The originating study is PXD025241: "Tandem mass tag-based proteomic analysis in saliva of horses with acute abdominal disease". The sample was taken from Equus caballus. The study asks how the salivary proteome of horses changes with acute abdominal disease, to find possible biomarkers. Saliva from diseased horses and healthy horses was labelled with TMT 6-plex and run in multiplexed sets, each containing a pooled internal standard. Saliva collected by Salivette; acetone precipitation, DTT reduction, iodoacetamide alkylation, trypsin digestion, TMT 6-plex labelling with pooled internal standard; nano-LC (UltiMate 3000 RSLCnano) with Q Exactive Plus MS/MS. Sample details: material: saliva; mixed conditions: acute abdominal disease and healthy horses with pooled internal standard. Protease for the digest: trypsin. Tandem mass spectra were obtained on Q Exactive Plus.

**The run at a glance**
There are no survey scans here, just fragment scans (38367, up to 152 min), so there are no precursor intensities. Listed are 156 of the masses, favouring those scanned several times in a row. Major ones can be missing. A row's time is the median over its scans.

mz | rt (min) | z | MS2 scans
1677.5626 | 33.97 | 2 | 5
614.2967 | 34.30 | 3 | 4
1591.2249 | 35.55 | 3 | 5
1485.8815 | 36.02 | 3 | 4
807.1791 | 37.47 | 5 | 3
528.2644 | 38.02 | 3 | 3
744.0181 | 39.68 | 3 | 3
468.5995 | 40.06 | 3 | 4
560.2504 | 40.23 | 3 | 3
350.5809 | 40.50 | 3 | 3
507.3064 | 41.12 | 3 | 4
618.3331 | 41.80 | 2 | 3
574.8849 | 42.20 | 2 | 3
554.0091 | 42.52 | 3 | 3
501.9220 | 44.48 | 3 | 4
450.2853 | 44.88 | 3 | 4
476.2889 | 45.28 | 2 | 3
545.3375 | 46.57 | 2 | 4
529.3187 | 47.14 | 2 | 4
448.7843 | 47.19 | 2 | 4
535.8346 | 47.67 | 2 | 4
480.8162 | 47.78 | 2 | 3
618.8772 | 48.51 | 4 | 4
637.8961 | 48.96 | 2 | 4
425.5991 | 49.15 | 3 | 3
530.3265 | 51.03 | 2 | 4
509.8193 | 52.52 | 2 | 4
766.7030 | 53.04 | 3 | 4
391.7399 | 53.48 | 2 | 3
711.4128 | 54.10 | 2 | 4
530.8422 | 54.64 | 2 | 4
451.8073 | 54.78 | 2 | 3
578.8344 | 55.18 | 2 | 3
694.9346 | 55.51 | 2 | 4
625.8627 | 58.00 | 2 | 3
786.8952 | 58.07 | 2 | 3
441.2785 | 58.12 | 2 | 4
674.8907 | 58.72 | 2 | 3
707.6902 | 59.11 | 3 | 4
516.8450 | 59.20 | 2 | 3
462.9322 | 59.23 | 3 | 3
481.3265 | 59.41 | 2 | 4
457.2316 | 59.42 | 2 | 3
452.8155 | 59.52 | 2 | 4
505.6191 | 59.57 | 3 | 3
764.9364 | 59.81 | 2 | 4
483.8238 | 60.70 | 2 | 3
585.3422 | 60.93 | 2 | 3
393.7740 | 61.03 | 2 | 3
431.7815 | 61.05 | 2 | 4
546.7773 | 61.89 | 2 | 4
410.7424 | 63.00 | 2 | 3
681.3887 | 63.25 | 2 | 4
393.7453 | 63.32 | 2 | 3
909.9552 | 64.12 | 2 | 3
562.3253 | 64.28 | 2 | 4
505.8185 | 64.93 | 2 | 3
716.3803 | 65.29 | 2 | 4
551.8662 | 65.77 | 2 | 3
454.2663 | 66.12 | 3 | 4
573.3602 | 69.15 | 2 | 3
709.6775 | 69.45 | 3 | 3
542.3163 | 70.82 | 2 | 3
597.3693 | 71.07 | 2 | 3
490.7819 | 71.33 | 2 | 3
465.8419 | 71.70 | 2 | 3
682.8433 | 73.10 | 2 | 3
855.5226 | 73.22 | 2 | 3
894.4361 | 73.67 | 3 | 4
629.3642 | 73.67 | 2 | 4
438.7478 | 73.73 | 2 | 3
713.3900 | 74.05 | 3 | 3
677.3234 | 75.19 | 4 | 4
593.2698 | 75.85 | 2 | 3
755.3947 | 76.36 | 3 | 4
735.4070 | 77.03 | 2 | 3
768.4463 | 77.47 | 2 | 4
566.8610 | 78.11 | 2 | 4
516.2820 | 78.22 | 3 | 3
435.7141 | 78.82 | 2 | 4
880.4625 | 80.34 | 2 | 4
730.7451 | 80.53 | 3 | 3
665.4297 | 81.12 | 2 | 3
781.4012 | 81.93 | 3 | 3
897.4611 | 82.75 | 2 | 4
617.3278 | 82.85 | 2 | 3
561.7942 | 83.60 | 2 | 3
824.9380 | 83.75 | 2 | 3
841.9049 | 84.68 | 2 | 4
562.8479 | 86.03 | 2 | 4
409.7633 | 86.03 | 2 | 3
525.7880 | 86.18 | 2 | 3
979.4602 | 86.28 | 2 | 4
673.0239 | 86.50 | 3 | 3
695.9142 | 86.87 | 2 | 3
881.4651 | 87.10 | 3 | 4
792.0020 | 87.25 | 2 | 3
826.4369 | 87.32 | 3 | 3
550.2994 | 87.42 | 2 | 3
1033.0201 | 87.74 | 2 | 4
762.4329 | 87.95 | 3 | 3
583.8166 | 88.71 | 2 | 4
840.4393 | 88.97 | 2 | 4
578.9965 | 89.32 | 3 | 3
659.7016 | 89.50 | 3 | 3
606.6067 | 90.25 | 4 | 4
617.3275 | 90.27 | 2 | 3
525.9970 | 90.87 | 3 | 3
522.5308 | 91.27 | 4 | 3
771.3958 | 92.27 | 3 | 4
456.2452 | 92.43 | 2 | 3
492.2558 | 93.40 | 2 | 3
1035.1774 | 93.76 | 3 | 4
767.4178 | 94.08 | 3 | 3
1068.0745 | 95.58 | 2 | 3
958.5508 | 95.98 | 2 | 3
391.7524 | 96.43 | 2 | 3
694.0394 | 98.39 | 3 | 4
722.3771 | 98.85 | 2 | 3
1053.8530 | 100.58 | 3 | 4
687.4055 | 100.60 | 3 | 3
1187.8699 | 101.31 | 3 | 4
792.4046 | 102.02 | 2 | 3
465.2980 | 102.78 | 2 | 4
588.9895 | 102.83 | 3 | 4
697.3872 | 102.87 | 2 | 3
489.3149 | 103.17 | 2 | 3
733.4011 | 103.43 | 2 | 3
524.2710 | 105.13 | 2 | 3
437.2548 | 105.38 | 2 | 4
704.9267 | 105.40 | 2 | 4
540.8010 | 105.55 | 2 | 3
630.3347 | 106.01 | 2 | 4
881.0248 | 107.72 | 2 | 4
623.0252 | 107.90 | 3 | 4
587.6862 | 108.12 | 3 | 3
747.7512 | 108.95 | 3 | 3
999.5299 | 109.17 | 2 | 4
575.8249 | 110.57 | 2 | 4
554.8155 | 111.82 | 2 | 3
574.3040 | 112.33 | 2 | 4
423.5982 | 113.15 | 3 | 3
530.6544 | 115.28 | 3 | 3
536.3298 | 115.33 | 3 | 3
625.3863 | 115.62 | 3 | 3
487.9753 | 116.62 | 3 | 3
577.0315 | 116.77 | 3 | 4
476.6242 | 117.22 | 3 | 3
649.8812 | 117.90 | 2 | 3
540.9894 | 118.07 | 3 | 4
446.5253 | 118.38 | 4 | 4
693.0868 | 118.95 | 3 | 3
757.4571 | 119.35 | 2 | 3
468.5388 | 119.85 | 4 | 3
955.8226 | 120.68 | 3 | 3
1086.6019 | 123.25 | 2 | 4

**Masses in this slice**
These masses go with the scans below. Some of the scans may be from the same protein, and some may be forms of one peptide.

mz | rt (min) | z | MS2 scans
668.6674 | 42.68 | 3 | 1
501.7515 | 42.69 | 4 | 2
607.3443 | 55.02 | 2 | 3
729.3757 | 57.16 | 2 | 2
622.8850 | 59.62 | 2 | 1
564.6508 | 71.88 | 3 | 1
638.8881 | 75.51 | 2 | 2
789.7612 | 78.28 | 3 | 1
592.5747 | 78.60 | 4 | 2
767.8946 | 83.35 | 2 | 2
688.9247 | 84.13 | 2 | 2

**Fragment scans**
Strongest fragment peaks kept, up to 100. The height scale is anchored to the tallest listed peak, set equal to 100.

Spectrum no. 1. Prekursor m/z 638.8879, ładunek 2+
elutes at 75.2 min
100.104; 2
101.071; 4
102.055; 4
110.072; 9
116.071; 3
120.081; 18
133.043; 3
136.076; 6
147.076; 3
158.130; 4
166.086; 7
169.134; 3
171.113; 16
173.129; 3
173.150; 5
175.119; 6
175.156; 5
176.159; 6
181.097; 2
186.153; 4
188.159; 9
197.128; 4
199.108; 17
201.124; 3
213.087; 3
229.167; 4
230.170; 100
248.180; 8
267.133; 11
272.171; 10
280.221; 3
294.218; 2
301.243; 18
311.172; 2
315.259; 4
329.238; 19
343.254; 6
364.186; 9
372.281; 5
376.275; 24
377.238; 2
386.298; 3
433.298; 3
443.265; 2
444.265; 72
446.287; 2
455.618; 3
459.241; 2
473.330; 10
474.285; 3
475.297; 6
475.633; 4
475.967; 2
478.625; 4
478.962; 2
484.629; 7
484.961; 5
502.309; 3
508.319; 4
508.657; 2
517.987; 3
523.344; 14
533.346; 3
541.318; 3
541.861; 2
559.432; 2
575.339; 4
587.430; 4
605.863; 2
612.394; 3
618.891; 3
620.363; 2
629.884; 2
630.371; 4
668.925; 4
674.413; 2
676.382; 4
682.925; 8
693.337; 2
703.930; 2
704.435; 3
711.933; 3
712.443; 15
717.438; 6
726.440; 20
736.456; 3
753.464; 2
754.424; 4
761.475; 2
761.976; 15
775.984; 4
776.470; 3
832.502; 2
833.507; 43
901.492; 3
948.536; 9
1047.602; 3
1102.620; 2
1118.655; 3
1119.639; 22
Proposed sequence: unidentified

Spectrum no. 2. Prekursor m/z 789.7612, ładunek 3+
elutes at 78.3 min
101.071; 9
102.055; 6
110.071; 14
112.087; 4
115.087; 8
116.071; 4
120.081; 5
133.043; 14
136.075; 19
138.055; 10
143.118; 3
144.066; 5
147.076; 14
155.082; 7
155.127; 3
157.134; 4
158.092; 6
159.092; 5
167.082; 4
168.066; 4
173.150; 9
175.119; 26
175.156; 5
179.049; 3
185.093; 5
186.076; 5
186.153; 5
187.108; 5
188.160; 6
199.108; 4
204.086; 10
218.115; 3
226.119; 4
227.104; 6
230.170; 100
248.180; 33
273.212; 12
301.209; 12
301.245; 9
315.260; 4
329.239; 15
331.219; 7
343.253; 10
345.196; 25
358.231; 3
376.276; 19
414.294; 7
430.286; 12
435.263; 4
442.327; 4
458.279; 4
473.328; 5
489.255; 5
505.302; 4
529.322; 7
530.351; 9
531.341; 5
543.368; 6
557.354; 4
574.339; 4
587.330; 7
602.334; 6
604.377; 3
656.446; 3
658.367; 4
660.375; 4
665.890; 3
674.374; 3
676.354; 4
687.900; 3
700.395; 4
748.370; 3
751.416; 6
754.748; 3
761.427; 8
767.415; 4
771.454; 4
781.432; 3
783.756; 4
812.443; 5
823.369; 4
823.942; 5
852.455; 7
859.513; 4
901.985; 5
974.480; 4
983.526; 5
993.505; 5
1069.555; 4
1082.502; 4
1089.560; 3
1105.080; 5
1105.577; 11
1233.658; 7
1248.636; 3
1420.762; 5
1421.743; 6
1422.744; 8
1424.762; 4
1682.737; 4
Proposed sequence: DTK(+229.16)QK(+229.16)WEAEEVYVQR [40%]
Source protein: Zinc-alpha-2-glycoprotein (AZGP1, A0A3Q2I8Y6), if the peptide is right
Fragment ions: tag ion at 230.170, y(1) at 175.119, Imm-Y at 136.075, Imm-Q at 101.071, b(10)++ at 852.455, y(14)+++ at 751.416, Imm-E at 102.055, y(1)-NH3 at 158.092, b(11)++ at 901.985, y(8) at 993.505, Imm-W at 159.092, b(12)++ at 983.526, b(3) at 574.339, parent-H2O+++ at 783.756, Imm-R-NH3 at 112.087, b(7)++ at 687.900

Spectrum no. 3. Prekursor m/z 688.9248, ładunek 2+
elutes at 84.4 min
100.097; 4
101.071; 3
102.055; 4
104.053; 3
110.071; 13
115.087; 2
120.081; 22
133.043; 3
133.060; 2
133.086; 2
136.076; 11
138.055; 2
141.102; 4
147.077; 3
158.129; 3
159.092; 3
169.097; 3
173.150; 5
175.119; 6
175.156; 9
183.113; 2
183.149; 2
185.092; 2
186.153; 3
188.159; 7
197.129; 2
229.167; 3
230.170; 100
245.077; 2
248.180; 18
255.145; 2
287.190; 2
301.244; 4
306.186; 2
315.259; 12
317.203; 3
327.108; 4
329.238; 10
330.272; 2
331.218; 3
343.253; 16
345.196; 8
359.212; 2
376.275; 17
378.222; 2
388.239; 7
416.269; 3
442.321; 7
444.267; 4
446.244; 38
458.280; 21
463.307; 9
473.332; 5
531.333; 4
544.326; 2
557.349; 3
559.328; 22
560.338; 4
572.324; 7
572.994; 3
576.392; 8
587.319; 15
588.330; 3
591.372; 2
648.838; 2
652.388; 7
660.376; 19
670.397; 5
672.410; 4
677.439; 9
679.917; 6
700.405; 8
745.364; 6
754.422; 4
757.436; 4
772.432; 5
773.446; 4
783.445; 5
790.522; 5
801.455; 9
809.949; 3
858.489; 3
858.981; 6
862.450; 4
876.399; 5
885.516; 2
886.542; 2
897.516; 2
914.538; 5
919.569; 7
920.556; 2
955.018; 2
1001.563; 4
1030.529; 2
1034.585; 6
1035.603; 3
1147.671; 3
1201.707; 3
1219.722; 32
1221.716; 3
Proposed sequence: (+229.16)-LDELTLSK(+229.16) [99%]
Fragment ions: tag ion at 230.170, a(3) at 559.328, b(2) at 458.280, y(1) at 376.275, b(1) at 343.253, b(3) at 587.319, a(1) at 315.259, y(2) at 463.307, b(5) at 801.455, y(4) at 677.439, b(4) at 700.405, y(3) at 576.392, y(6) at 919.569, parent-H2O++ at 679.917, y(7) at 1034.585, y(5) at 790.522, b(6) at 914.538, b(5)-H2O at 783.445, a(4) at 672.410, b(7) at 1001.563, Imm-E at 102.055, a(6) at 886.542

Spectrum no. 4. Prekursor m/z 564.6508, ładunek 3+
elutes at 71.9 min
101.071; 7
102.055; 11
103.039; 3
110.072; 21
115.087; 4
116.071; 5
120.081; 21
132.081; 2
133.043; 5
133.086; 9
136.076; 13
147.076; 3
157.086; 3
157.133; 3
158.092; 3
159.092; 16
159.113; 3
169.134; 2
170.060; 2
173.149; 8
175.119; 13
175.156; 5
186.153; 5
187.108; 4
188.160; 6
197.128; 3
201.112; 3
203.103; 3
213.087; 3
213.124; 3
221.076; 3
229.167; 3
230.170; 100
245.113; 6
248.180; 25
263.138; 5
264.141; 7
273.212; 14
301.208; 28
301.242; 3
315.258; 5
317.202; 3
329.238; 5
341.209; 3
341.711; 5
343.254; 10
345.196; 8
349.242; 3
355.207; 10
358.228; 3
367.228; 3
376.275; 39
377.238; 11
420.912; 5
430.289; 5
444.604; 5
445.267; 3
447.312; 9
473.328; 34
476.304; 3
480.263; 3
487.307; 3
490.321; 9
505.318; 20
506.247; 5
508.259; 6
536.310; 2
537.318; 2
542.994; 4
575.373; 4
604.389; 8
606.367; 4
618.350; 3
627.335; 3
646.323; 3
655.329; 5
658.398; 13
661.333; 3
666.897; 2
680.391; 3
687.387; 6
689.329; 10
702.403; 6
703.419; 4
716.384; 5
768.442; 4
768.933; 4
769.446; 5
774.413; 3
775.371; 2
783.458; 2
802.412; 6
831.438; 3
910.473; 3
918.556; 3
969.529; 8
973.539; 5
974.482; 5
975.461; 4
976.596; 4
Proposed sequence: (+229.16)-M(+15.99)EPLSGN(+0.98)LVEK(+229.16) [30%]; (+229.16)-M(+15.99)EPLSGNLVEK(+229.16) picked at isotope +1 [25%]
Deamidation and a 13C precursor both add about 1 Da.
Source protein: Lymphocyte antigen 6 family member D (LY6D, F7B610), if the peptide is right
Fragment ions (best match): tag ion at 230.170, y(1) at 376.275, y(2) at 505.318, Imm-E at 102.055, y(3) at 604.389, b(2) at 506.247, b(4) at 716.384, b(7) at 975.461, y(6)++ at 445.267, y(2)-H2O at 487.307, y(7)-NH3++ at 480.263, y(8)-H2O++ at 536.310

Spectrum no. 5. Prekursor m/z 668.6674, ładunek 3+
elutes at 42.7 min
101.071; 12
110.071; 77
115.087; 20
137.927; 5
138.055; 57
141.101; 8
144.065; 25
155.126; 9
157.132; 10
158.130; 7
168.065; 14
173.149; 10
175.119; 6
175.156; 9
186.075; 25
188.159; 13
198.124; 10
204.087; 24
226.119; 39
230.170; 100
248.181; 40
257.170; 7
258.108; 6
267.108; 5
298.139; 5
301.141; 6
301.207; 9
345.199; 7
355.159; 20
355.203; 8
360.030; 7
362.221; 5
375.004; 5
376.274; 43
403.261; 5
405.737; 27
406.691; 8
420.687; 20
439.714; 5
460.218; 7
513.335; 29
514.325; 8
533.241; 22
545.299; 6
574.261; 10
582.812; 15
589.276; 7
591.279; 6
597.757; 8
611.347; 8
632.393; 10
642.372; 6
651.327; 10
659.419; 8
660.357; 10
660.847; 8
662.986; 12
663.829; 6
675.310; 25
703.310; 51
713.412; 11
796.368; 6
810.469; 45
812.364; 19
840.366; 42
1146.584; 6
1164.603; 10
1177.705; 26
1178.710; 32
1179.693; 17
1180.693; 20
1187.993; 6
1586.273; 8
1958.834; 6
Proposed sequence: (+229.16)-DDNEHPQEPAEHK(+229.16) [99%]
Source protein: Serpin family A member 1 (SERPINA1, A0A5F5PRE7)
Fragment ions: tag ion at 230.170, Imm-H at 110.071, b(4) at 703.310, y(5) at 810.469, y(1) at 376.274, b(5) at 840.366, y(2) at 513.335, y(5)++ at 405.737, a(4) at 675.310, b(7)++ at 533.241, int. PQE at 355.159, b(5)++ at 420.687, y(8)++ at 582.812, Imm-Q at 101.071, parent-NH3+++ at 662.986, y(4) at 713.412, y(8) at 1164.603, b(3) at 574.261, b(8)++ at 597.757, y(2)++ at 257.170, b(2) at 460.218, b(1) at 345.199, y(3) at 642.372, int. EPA at 298.139

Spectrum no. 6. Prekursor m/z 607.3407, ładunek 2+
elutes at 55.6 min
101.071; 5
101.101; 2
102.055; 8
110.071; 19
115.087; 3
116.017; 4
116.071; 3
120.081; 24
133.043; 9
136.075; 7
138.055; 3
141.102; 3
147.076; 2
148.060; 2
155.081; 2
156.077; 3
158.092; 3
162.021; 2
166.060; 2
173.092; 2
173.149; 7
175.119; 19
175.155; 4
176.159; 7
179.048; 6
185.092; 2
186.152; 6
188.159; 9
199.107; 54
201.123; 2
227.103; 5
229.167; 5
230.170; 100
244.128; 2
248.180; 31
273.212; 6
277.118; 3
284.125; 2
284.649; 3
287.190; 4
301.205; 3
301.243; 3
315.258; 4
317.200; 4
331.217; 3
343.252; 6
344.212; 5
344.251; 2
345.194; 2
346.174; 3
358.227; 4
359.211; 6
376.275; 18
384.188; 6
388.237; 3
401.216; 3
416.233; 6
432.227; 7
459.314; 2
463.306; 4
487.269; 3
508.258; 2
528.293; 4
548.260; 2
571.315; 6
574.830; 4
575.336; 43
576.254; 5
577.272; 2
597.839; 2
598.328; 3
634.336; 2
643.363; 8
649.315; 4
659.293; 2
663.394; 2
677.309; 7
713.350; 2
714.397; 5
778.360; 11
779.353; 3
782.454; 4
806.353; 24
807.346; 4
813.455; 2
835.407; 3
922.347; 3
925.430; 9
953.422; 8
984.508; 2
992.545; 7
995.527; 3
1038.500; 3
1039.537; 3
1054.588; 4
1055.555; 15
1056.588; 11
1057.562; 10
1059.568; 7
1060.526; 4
Proposed sequence: (+229.16)-LQGDAVPER [50%]
Source protein: Serpin family A member 1 (SERPINA1, A0A5F5PRE7), if the peptide is right
Fragment ions: tag ion at 230.170, y(1) at 175.119, Imm-E at 102.055, b(4) at 643.363, b(1) at 343.252, y(5) at 571.315, y(3)-NH3 at 384.188, Imm-Q at 101.071, b(5) at 714.397, a(1) at 315.258, parent-H2O++ at 598.328, y(1)-NH3 at 158.092, y(3) at 401.216, b(6) at 813.455

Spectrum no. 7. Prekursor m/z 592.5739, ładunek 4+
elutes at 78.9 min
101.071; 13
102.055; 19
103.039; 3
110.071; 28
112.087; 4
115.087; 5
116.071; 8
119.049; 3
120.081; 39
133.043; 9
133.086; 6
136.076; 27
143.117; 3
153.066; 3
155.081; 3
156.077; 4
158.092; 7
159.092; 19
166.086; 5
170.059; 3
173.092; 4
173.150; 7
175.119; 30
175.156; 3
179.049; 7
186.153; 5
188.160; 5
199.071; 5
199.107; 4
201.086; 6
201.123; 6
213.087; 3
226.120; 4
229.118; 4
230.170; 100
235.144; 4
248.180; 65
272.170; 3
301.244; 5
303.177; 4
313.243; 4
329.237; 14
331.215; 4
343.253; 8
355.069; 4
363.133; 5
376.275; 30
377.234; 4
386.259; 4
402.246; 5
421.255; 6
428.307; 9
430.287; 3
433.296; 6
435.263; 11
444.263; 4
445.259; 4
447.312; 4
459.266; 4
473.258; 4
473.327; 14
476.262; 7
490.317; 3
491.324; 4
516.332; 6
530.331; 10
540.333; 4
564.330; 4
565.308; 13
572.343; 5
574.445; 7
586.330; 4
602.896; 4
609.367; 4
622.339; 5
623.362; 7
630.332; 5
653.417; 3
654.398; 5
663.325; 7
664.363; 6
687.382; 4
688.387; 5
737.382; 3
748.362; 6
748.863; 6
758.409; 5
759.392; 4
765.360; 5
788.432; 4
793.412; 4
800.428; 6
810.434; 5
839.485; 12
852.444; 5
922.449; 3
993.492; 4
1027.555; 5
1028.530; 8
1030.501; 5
Proposed sequence: DTK(+229.16)QK(+229.16)WEAEEVYVQR [98%]
Source protein: Zinc-alpha-2-glycoprotein (AZGP1, A0A3Q2I8Y6)
Fragment ions: tag ion at 230.170, y(1) at 175.119, Imm-Y at 136.076, Imm-W at 159.092, Imm-E at 102.055, Imm-Q at 101.071, y(4) at 565.308, b(5)++ at 530.331, b(6)++ at 623.362, y(1)-NH3 at 158.092, y(5) at 664.363, y(3) at 402.246, b(10)++ at 852.444, b(2)-H2O at 199.071, y(8) at 993.492, y(6) at 793.412, Imm-R-NH3 at 112.087, y(2) at 303.177, y(7) at 922.449

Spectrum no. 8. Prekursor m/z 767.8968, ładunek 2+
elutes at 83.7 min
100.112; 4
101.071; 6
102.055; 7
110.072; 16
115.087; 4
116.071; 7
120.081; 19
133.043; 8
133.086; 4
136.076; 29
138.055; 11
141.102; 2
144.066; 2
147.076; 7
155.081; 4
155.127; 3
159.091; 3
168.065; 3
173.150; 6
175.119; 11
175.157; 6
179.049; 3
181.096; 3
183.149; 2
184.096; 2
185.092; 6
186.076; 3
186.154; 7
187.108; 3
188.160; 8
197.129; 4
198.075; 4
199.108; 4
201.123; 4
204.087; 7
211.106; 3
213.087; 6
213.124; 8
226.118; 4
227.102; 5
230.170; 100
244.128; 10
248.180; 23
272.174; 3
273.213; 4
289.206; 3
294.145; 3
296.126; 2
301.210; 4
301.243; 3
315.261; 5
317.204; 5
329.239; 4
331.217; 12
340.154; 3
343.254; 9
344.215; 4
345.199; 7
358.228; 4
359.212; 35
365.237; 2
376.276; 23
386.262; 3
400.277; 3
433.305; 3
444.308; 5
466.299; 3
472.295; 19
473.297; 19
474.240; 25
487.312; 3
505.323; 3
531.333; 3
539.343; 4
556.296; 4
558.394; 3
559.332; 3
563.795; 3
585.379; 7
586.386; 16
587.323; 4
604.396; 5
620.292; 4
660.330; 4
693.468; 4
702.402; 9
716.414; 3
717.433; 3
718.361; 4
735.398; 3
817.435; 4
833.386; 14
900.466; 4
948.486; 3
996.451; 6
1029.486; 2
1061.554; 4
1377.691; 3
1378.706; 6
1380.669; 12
Proposed sequence: (+229.16)-EDIMDYYK(+229.16) [99%]
Source protein: Zinc-alpha-2-glycoprotein (AZGP1, A0A3Q2I8Y6)
Fragment ions: tag ion at 230.170, b(1) at 359.212, Imm-Y at 136.076, b(2) at 474.240, y(1) at 376.276, b(5) at 833.386, a(1) at 331.217, y(3) at 702.402, Imm-E at 102.055, b(6) at 996.451, y(4) at 817.435, b(3) at 587.323, y(6) at 1061.554, b(4) at 718.361, y(2) at 539.343, y(5) at 948.486, a(3) at 559.332

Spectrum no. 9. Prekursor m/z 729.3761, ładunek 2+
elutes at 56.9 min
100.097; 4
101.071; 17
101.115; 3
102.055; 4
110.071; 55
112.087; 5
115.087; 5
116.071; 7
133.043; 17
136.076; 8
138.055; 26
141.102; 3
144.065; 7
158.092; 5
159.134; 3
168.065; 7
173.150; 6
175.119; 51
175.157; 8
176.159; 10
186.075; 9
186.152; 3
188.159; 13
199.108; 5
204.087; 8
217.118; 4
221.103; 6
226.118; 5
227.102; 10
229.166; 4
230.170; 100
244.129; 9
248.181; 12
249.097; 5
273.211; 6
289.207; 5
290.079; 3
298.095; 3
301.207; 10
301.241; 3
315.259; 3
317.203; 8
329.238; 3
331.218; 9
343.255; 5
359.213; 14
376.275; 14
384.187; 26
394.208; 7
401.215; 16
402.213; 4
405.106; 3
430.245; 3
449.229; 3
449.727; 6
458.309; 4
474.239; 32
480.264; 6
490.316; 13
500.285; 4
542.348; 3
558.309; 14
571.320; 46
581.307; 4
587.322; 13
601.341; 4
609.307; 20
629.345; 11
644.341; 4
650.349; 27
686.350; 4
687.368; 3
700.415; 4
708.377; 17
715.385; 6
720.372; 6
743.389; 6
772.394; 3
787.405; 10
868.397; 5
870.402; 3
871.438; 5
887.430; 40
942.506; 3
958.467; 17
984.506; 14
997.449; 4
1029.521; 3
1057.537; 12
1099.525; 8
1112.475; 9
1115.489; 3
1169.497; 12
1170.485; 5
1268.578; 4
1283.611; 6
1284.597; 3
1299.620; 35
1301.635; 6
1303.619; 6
Proposed sequence: (+229.16)-EDLQGDAVPER [99%]
Source protein: Serpin family A member 1 (SERPINA1, A0A5F5PRE7)
Fragment ions: tag ion at 230.170, y(1) at 175.119, y(5) at 571.320, b(6) at 887.430, b(2) at 474.239, y(3)-NH3 at 384.187, Imm-Q at 101.071, b(7) at 958.467, y(3) at 401.215, y(9) at 984.506, b(1) at 359.213, b(3) at 587.322, b(8) at 1057.537, a(1) at 331.218, y(10) at 1099.525, parent-H2O++ at 720.372, b(10) at 1283.611, b(4) at 715.385, y(8) at 871.438, y(1)-NH3 at 158.092, Imm-R-NH3 at 112.087, Imm-E at 102.055, y(6) at 686.350, y(4) at 500.285, b(5) at 772.394, b(6)-NH3 at 870.402

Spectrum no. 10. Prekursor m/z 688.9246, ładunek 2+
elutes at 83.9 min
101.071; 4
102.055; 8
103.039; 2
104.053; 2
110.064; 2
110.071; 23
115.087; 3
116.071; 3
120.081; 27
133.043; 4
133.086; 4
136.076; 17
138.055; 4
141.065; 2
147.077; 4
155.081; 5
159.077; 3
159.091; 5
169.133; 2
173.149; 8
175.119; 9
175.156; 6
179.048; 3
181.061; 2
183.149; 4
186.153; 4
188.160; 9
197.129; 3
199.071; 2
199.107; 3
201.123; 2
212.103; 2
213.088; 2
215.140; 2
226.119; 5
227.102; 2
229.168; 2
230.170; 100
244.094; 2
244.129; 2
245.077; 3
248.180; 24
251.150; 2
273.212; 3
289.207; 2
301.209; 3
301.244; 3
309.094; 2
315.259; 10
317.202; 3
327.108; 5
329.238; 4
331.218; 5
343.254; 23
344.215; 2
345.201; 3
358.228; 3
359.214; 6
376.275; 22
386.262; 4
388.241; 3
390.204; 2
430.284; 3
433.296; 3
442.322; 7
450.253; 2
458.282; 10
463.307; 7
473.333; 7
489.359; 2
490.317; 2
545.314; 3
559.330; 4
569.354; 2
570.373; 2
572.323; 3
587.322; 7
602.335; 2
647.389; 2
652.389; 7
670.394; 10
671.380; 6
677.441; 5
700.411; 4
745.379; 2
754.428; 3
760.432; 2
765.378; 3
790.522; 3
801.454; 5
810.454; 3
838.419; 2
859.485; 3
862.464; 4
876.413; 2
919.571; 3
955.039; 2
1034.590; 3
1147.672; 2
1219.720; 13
Same precursor as scan 3. The peaks in common include scan 3's b(4), b(5), y(1), y(2), y(4), y(5), y(6) and y(7).
Proposed sequence: (+229.16)-LDELTLSK(+229.16) [99%]
Fragment ions: tag ion at 230.170, b(1) at 343.254, y(1) at 376.275, a(1) at 315.259, b(2) at 458.282, Imm-E at 102.055, b(3) at 587.322, y(2) at 463.307, y(4) at 677.441, b(5) at 801.454, a(3) at 559.330, b(4) at 700.411, a(2) at 430.284, y(5) at 790.522, y(7) at 1034.590, y(6) at 919.571

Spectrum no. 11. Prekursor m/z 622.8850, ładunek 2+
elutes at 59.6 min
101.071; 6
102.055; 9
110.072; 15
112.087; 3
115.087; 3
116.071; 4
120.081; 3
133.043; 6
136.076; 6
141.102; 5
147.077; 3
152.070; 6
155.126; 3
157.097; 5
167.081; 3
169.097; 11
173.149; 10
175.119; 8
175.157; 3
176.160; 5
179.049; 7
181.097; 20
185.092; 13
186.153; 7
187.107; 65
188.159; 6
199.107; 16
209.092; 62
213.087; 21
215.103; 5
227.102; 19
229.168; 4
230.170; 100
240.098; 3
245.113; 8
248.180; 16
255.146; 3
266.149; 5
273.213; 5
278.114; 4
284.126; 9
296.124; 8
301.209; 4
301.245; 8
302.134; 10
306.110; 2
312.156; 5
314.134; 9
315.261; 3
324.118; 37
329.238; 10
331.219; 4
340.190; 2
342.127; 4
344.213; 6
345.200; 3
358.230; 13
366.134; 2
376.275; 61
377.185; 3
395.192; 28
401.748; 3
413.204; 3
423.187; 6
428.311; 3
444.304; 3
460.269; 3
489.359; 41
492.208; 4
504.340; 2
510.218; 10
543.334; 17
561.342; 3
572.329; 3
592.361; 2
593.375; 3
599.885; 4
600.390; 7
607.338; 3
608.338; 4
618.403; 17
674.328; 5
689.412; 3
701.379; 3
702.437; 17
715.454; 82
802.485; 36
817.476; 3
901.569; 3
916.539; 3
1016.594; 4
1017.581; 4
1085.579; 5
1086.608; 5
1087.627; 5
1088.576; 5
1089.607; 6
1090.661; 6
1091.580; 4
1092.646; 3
Proposed sequence: no reliable match

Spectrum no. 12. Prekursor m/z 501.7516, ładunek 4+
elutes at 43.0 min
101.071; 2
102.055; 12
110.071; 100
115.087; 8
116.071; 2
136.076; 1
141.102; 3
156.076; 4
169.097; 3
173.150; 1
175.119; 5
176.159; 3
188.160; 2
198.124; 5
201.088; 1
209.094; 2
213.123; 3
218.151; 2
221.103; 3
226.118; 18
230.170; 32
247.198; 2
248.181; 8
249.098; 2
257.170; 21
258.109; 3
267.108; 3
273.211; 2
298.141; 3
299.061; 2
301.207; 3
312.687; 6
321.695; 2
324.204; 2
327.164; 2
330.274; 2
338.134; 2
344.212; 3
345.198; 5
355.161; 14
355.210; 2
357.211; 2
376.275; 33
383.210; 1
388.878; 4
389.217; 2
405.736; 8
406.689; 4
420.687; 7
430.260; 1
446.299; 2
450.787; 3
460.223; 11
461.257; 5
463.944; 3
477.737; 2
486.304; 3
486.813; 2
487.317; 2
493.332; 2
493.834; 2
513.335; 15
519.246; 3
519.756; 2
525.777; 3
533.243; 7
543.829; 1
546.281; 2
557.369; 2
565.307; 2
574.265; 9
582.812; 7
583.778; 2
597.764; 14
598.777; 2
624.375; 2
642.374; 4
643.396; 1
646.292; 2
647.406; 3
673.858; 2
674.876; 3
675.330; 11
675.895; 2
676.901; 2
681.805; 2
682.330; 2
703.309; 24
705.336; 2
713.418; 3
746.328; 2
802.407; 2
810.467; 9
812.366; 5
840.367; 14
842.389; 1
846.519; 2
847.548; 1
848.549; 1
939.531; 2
Same neutral mass as scan 5, in a different charge state and at about the same time. Recurring here: that scan's y(1), y(2), y(2)++, y(3), y(4), y(5), y(5)++ and y(8)++.
Proposed sequence: (+229.16)-DDNEHPQEPAEHK(+229.16) [99%]
Source protein: Serpin family A member 1 (SERPINA1, A0A5F5PRE7)
Fragment ions: Imm-H at 110.071, y(1) at 376.275, tag ion at 230.170, b(4) at 703.309, y(2)++ at 257.170, int. PQ at 226.118, y(2) at 513.335, b(8)++ at 597.764, b(5) at 840.367, int. PQE at 355.161, Imm-E at 102.055, b(2) at 460.223, y(5) at 810.467, b(3) at 574.265, y(5)++ at 405.736, b(5)++ at 420.687, b(7)++ at 533.243, y(8)++ at 582.812, y(3)-H2O++ at 312.687, y(6)-H2O++ at 461.257, b(1) at 345.198, int. PQ-CO at 198.124, y(3) at 642.374, y(8)+++ at 388.878, int. PA at 169.097, y(7)-NH3++ at 525.777, y(4) at 713.418, int. PA-CO at 141.102, int. EPA at 298.141, int. EH at 267.108, int. QE at 258.109, int. EH-H2O at 249.098, b(10)++ at 681.805, y(4)++ at 357.211, b(11)++ at 746.328, b(9)++ at 646.292, Imm-Q at 101.071, y(3)++ at 321.695, int. AE at 201.088

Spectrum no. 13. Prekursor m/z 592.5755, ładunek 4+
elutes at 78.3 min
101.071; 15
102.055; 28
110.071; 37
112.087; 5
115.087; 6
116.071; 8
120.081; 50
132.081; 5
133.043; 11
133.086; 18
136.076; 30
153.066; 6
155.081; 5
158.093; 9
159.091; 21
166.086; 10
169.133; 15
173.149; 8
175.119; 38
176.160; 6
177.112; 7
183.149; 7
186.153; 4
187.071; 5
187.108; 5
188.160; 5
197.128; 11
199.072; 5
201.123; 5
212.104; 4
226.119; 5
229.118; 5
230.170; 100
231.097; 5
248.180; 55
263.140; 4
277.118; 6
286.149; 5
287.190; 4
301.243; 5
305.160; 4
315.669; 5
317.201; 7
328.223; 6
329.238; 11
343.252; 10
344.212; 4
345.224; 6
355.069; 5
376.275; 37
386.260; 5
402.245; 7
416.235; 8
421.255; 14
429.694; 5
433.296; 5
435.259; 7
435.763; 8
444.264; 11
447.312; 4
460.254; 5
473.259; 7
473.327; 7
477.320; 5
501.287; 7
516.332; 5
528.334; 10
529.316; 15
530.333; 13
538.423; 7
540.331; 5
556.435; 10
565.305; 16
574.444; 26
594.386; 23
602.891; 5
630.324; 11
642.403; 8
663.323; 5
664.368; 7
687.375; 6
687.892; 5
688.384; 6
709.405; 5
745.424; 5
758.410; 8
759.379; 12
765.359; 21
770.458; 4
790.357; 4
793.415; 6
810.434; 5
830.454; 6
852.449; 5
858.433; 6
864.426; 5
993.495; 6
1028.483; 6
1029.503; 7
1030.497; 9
Same precursor as scan 7. The peaks in common include that scan's b(5)++, b(10)++, y(1), y(3), y(4), y(5), y(6) and y(8).
Proposed sequence: DTK(+229.16)QK(+229.16)WEAEEVYVQR [85%]
Source protein: Zinc-alpha-2-glycoprotein (AZGP1, A0A3Q2I8Y6)
Fragment ions: tag ion at 230.170, y(1) at 175.119, Imm-Y at 136.076, Imm-E at 102.055, Imm-W at 159.091, y(4) at 565.305, Imm-Q at 101.071, b(5)++ at 530.333, y(1)-NH3 at 158.093, y(5) at 664.368, y(3) at 402.245, y(8) at 993.495, y(6) at 793.415, Imm-R-NH3 at 112.087, b(10)++ at 852.449, y(2)-NH3 at 286.149, b(7)++ at 687.892, b(2)-H2O at 199.072

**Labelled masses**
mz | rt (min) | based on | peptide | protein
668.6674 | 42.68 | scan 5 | (+229.16)-DDNEHPQEPAEHK(+229.16) | SERPINA1
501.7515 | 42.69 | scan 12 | (+229.16)-DDNEHPQEPAEHK(+229.16) | SERPINA1
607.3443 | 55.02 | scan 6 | (+229.16)-LQGDAVPER (only a guess) | SERPINA1, if the peptide is right
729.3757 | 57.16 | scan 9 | (+229.16)-EDLQGDAVPER | SERPINA1
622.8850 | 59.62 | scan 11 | unlabelled | -
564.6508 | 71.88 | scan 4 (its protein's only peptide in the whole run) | (+229.16)-M(+15.99)EPLSGN(+0.98)LVEK(+229.16) (only a guess) | LY6D, if the peptide is right (rests on one peptide)
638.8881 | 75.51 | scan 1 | unlabelled | -
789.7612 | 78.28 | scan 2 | DTK(+229.16)QK(+229.16)WEAEEVYVQR (only a guess) | AZGP1, if the peptide is right
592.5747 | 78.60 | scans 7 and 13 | DTK(+229.16)QK(+229.16)WEAEEVYVQR | AZGP1
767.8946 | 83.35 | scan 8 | (+229.16)-EDIMDYYK(+229.16) | AZGP1
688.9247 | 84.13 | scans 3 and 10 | (+229.16)-LDELTLSK(+229.16) | -

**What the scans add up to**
- Scans 5, 9 and 12: 2 peptides of Serpin family A member 1 (SERPINA1, A0A5F5PRE7). These scans cover residues 25-35 and 40-52 of its 462 residues. Scan 6 may belong here too.
- Scans 7, 8 and 13: 2 peptides of Zinc-alpha-2-glycoprotein (AZGP1, A0A3Q2I8Y6). These scans cover residues 127-134 and 188-202 of its 337 residues. Scan 2 may belong here too.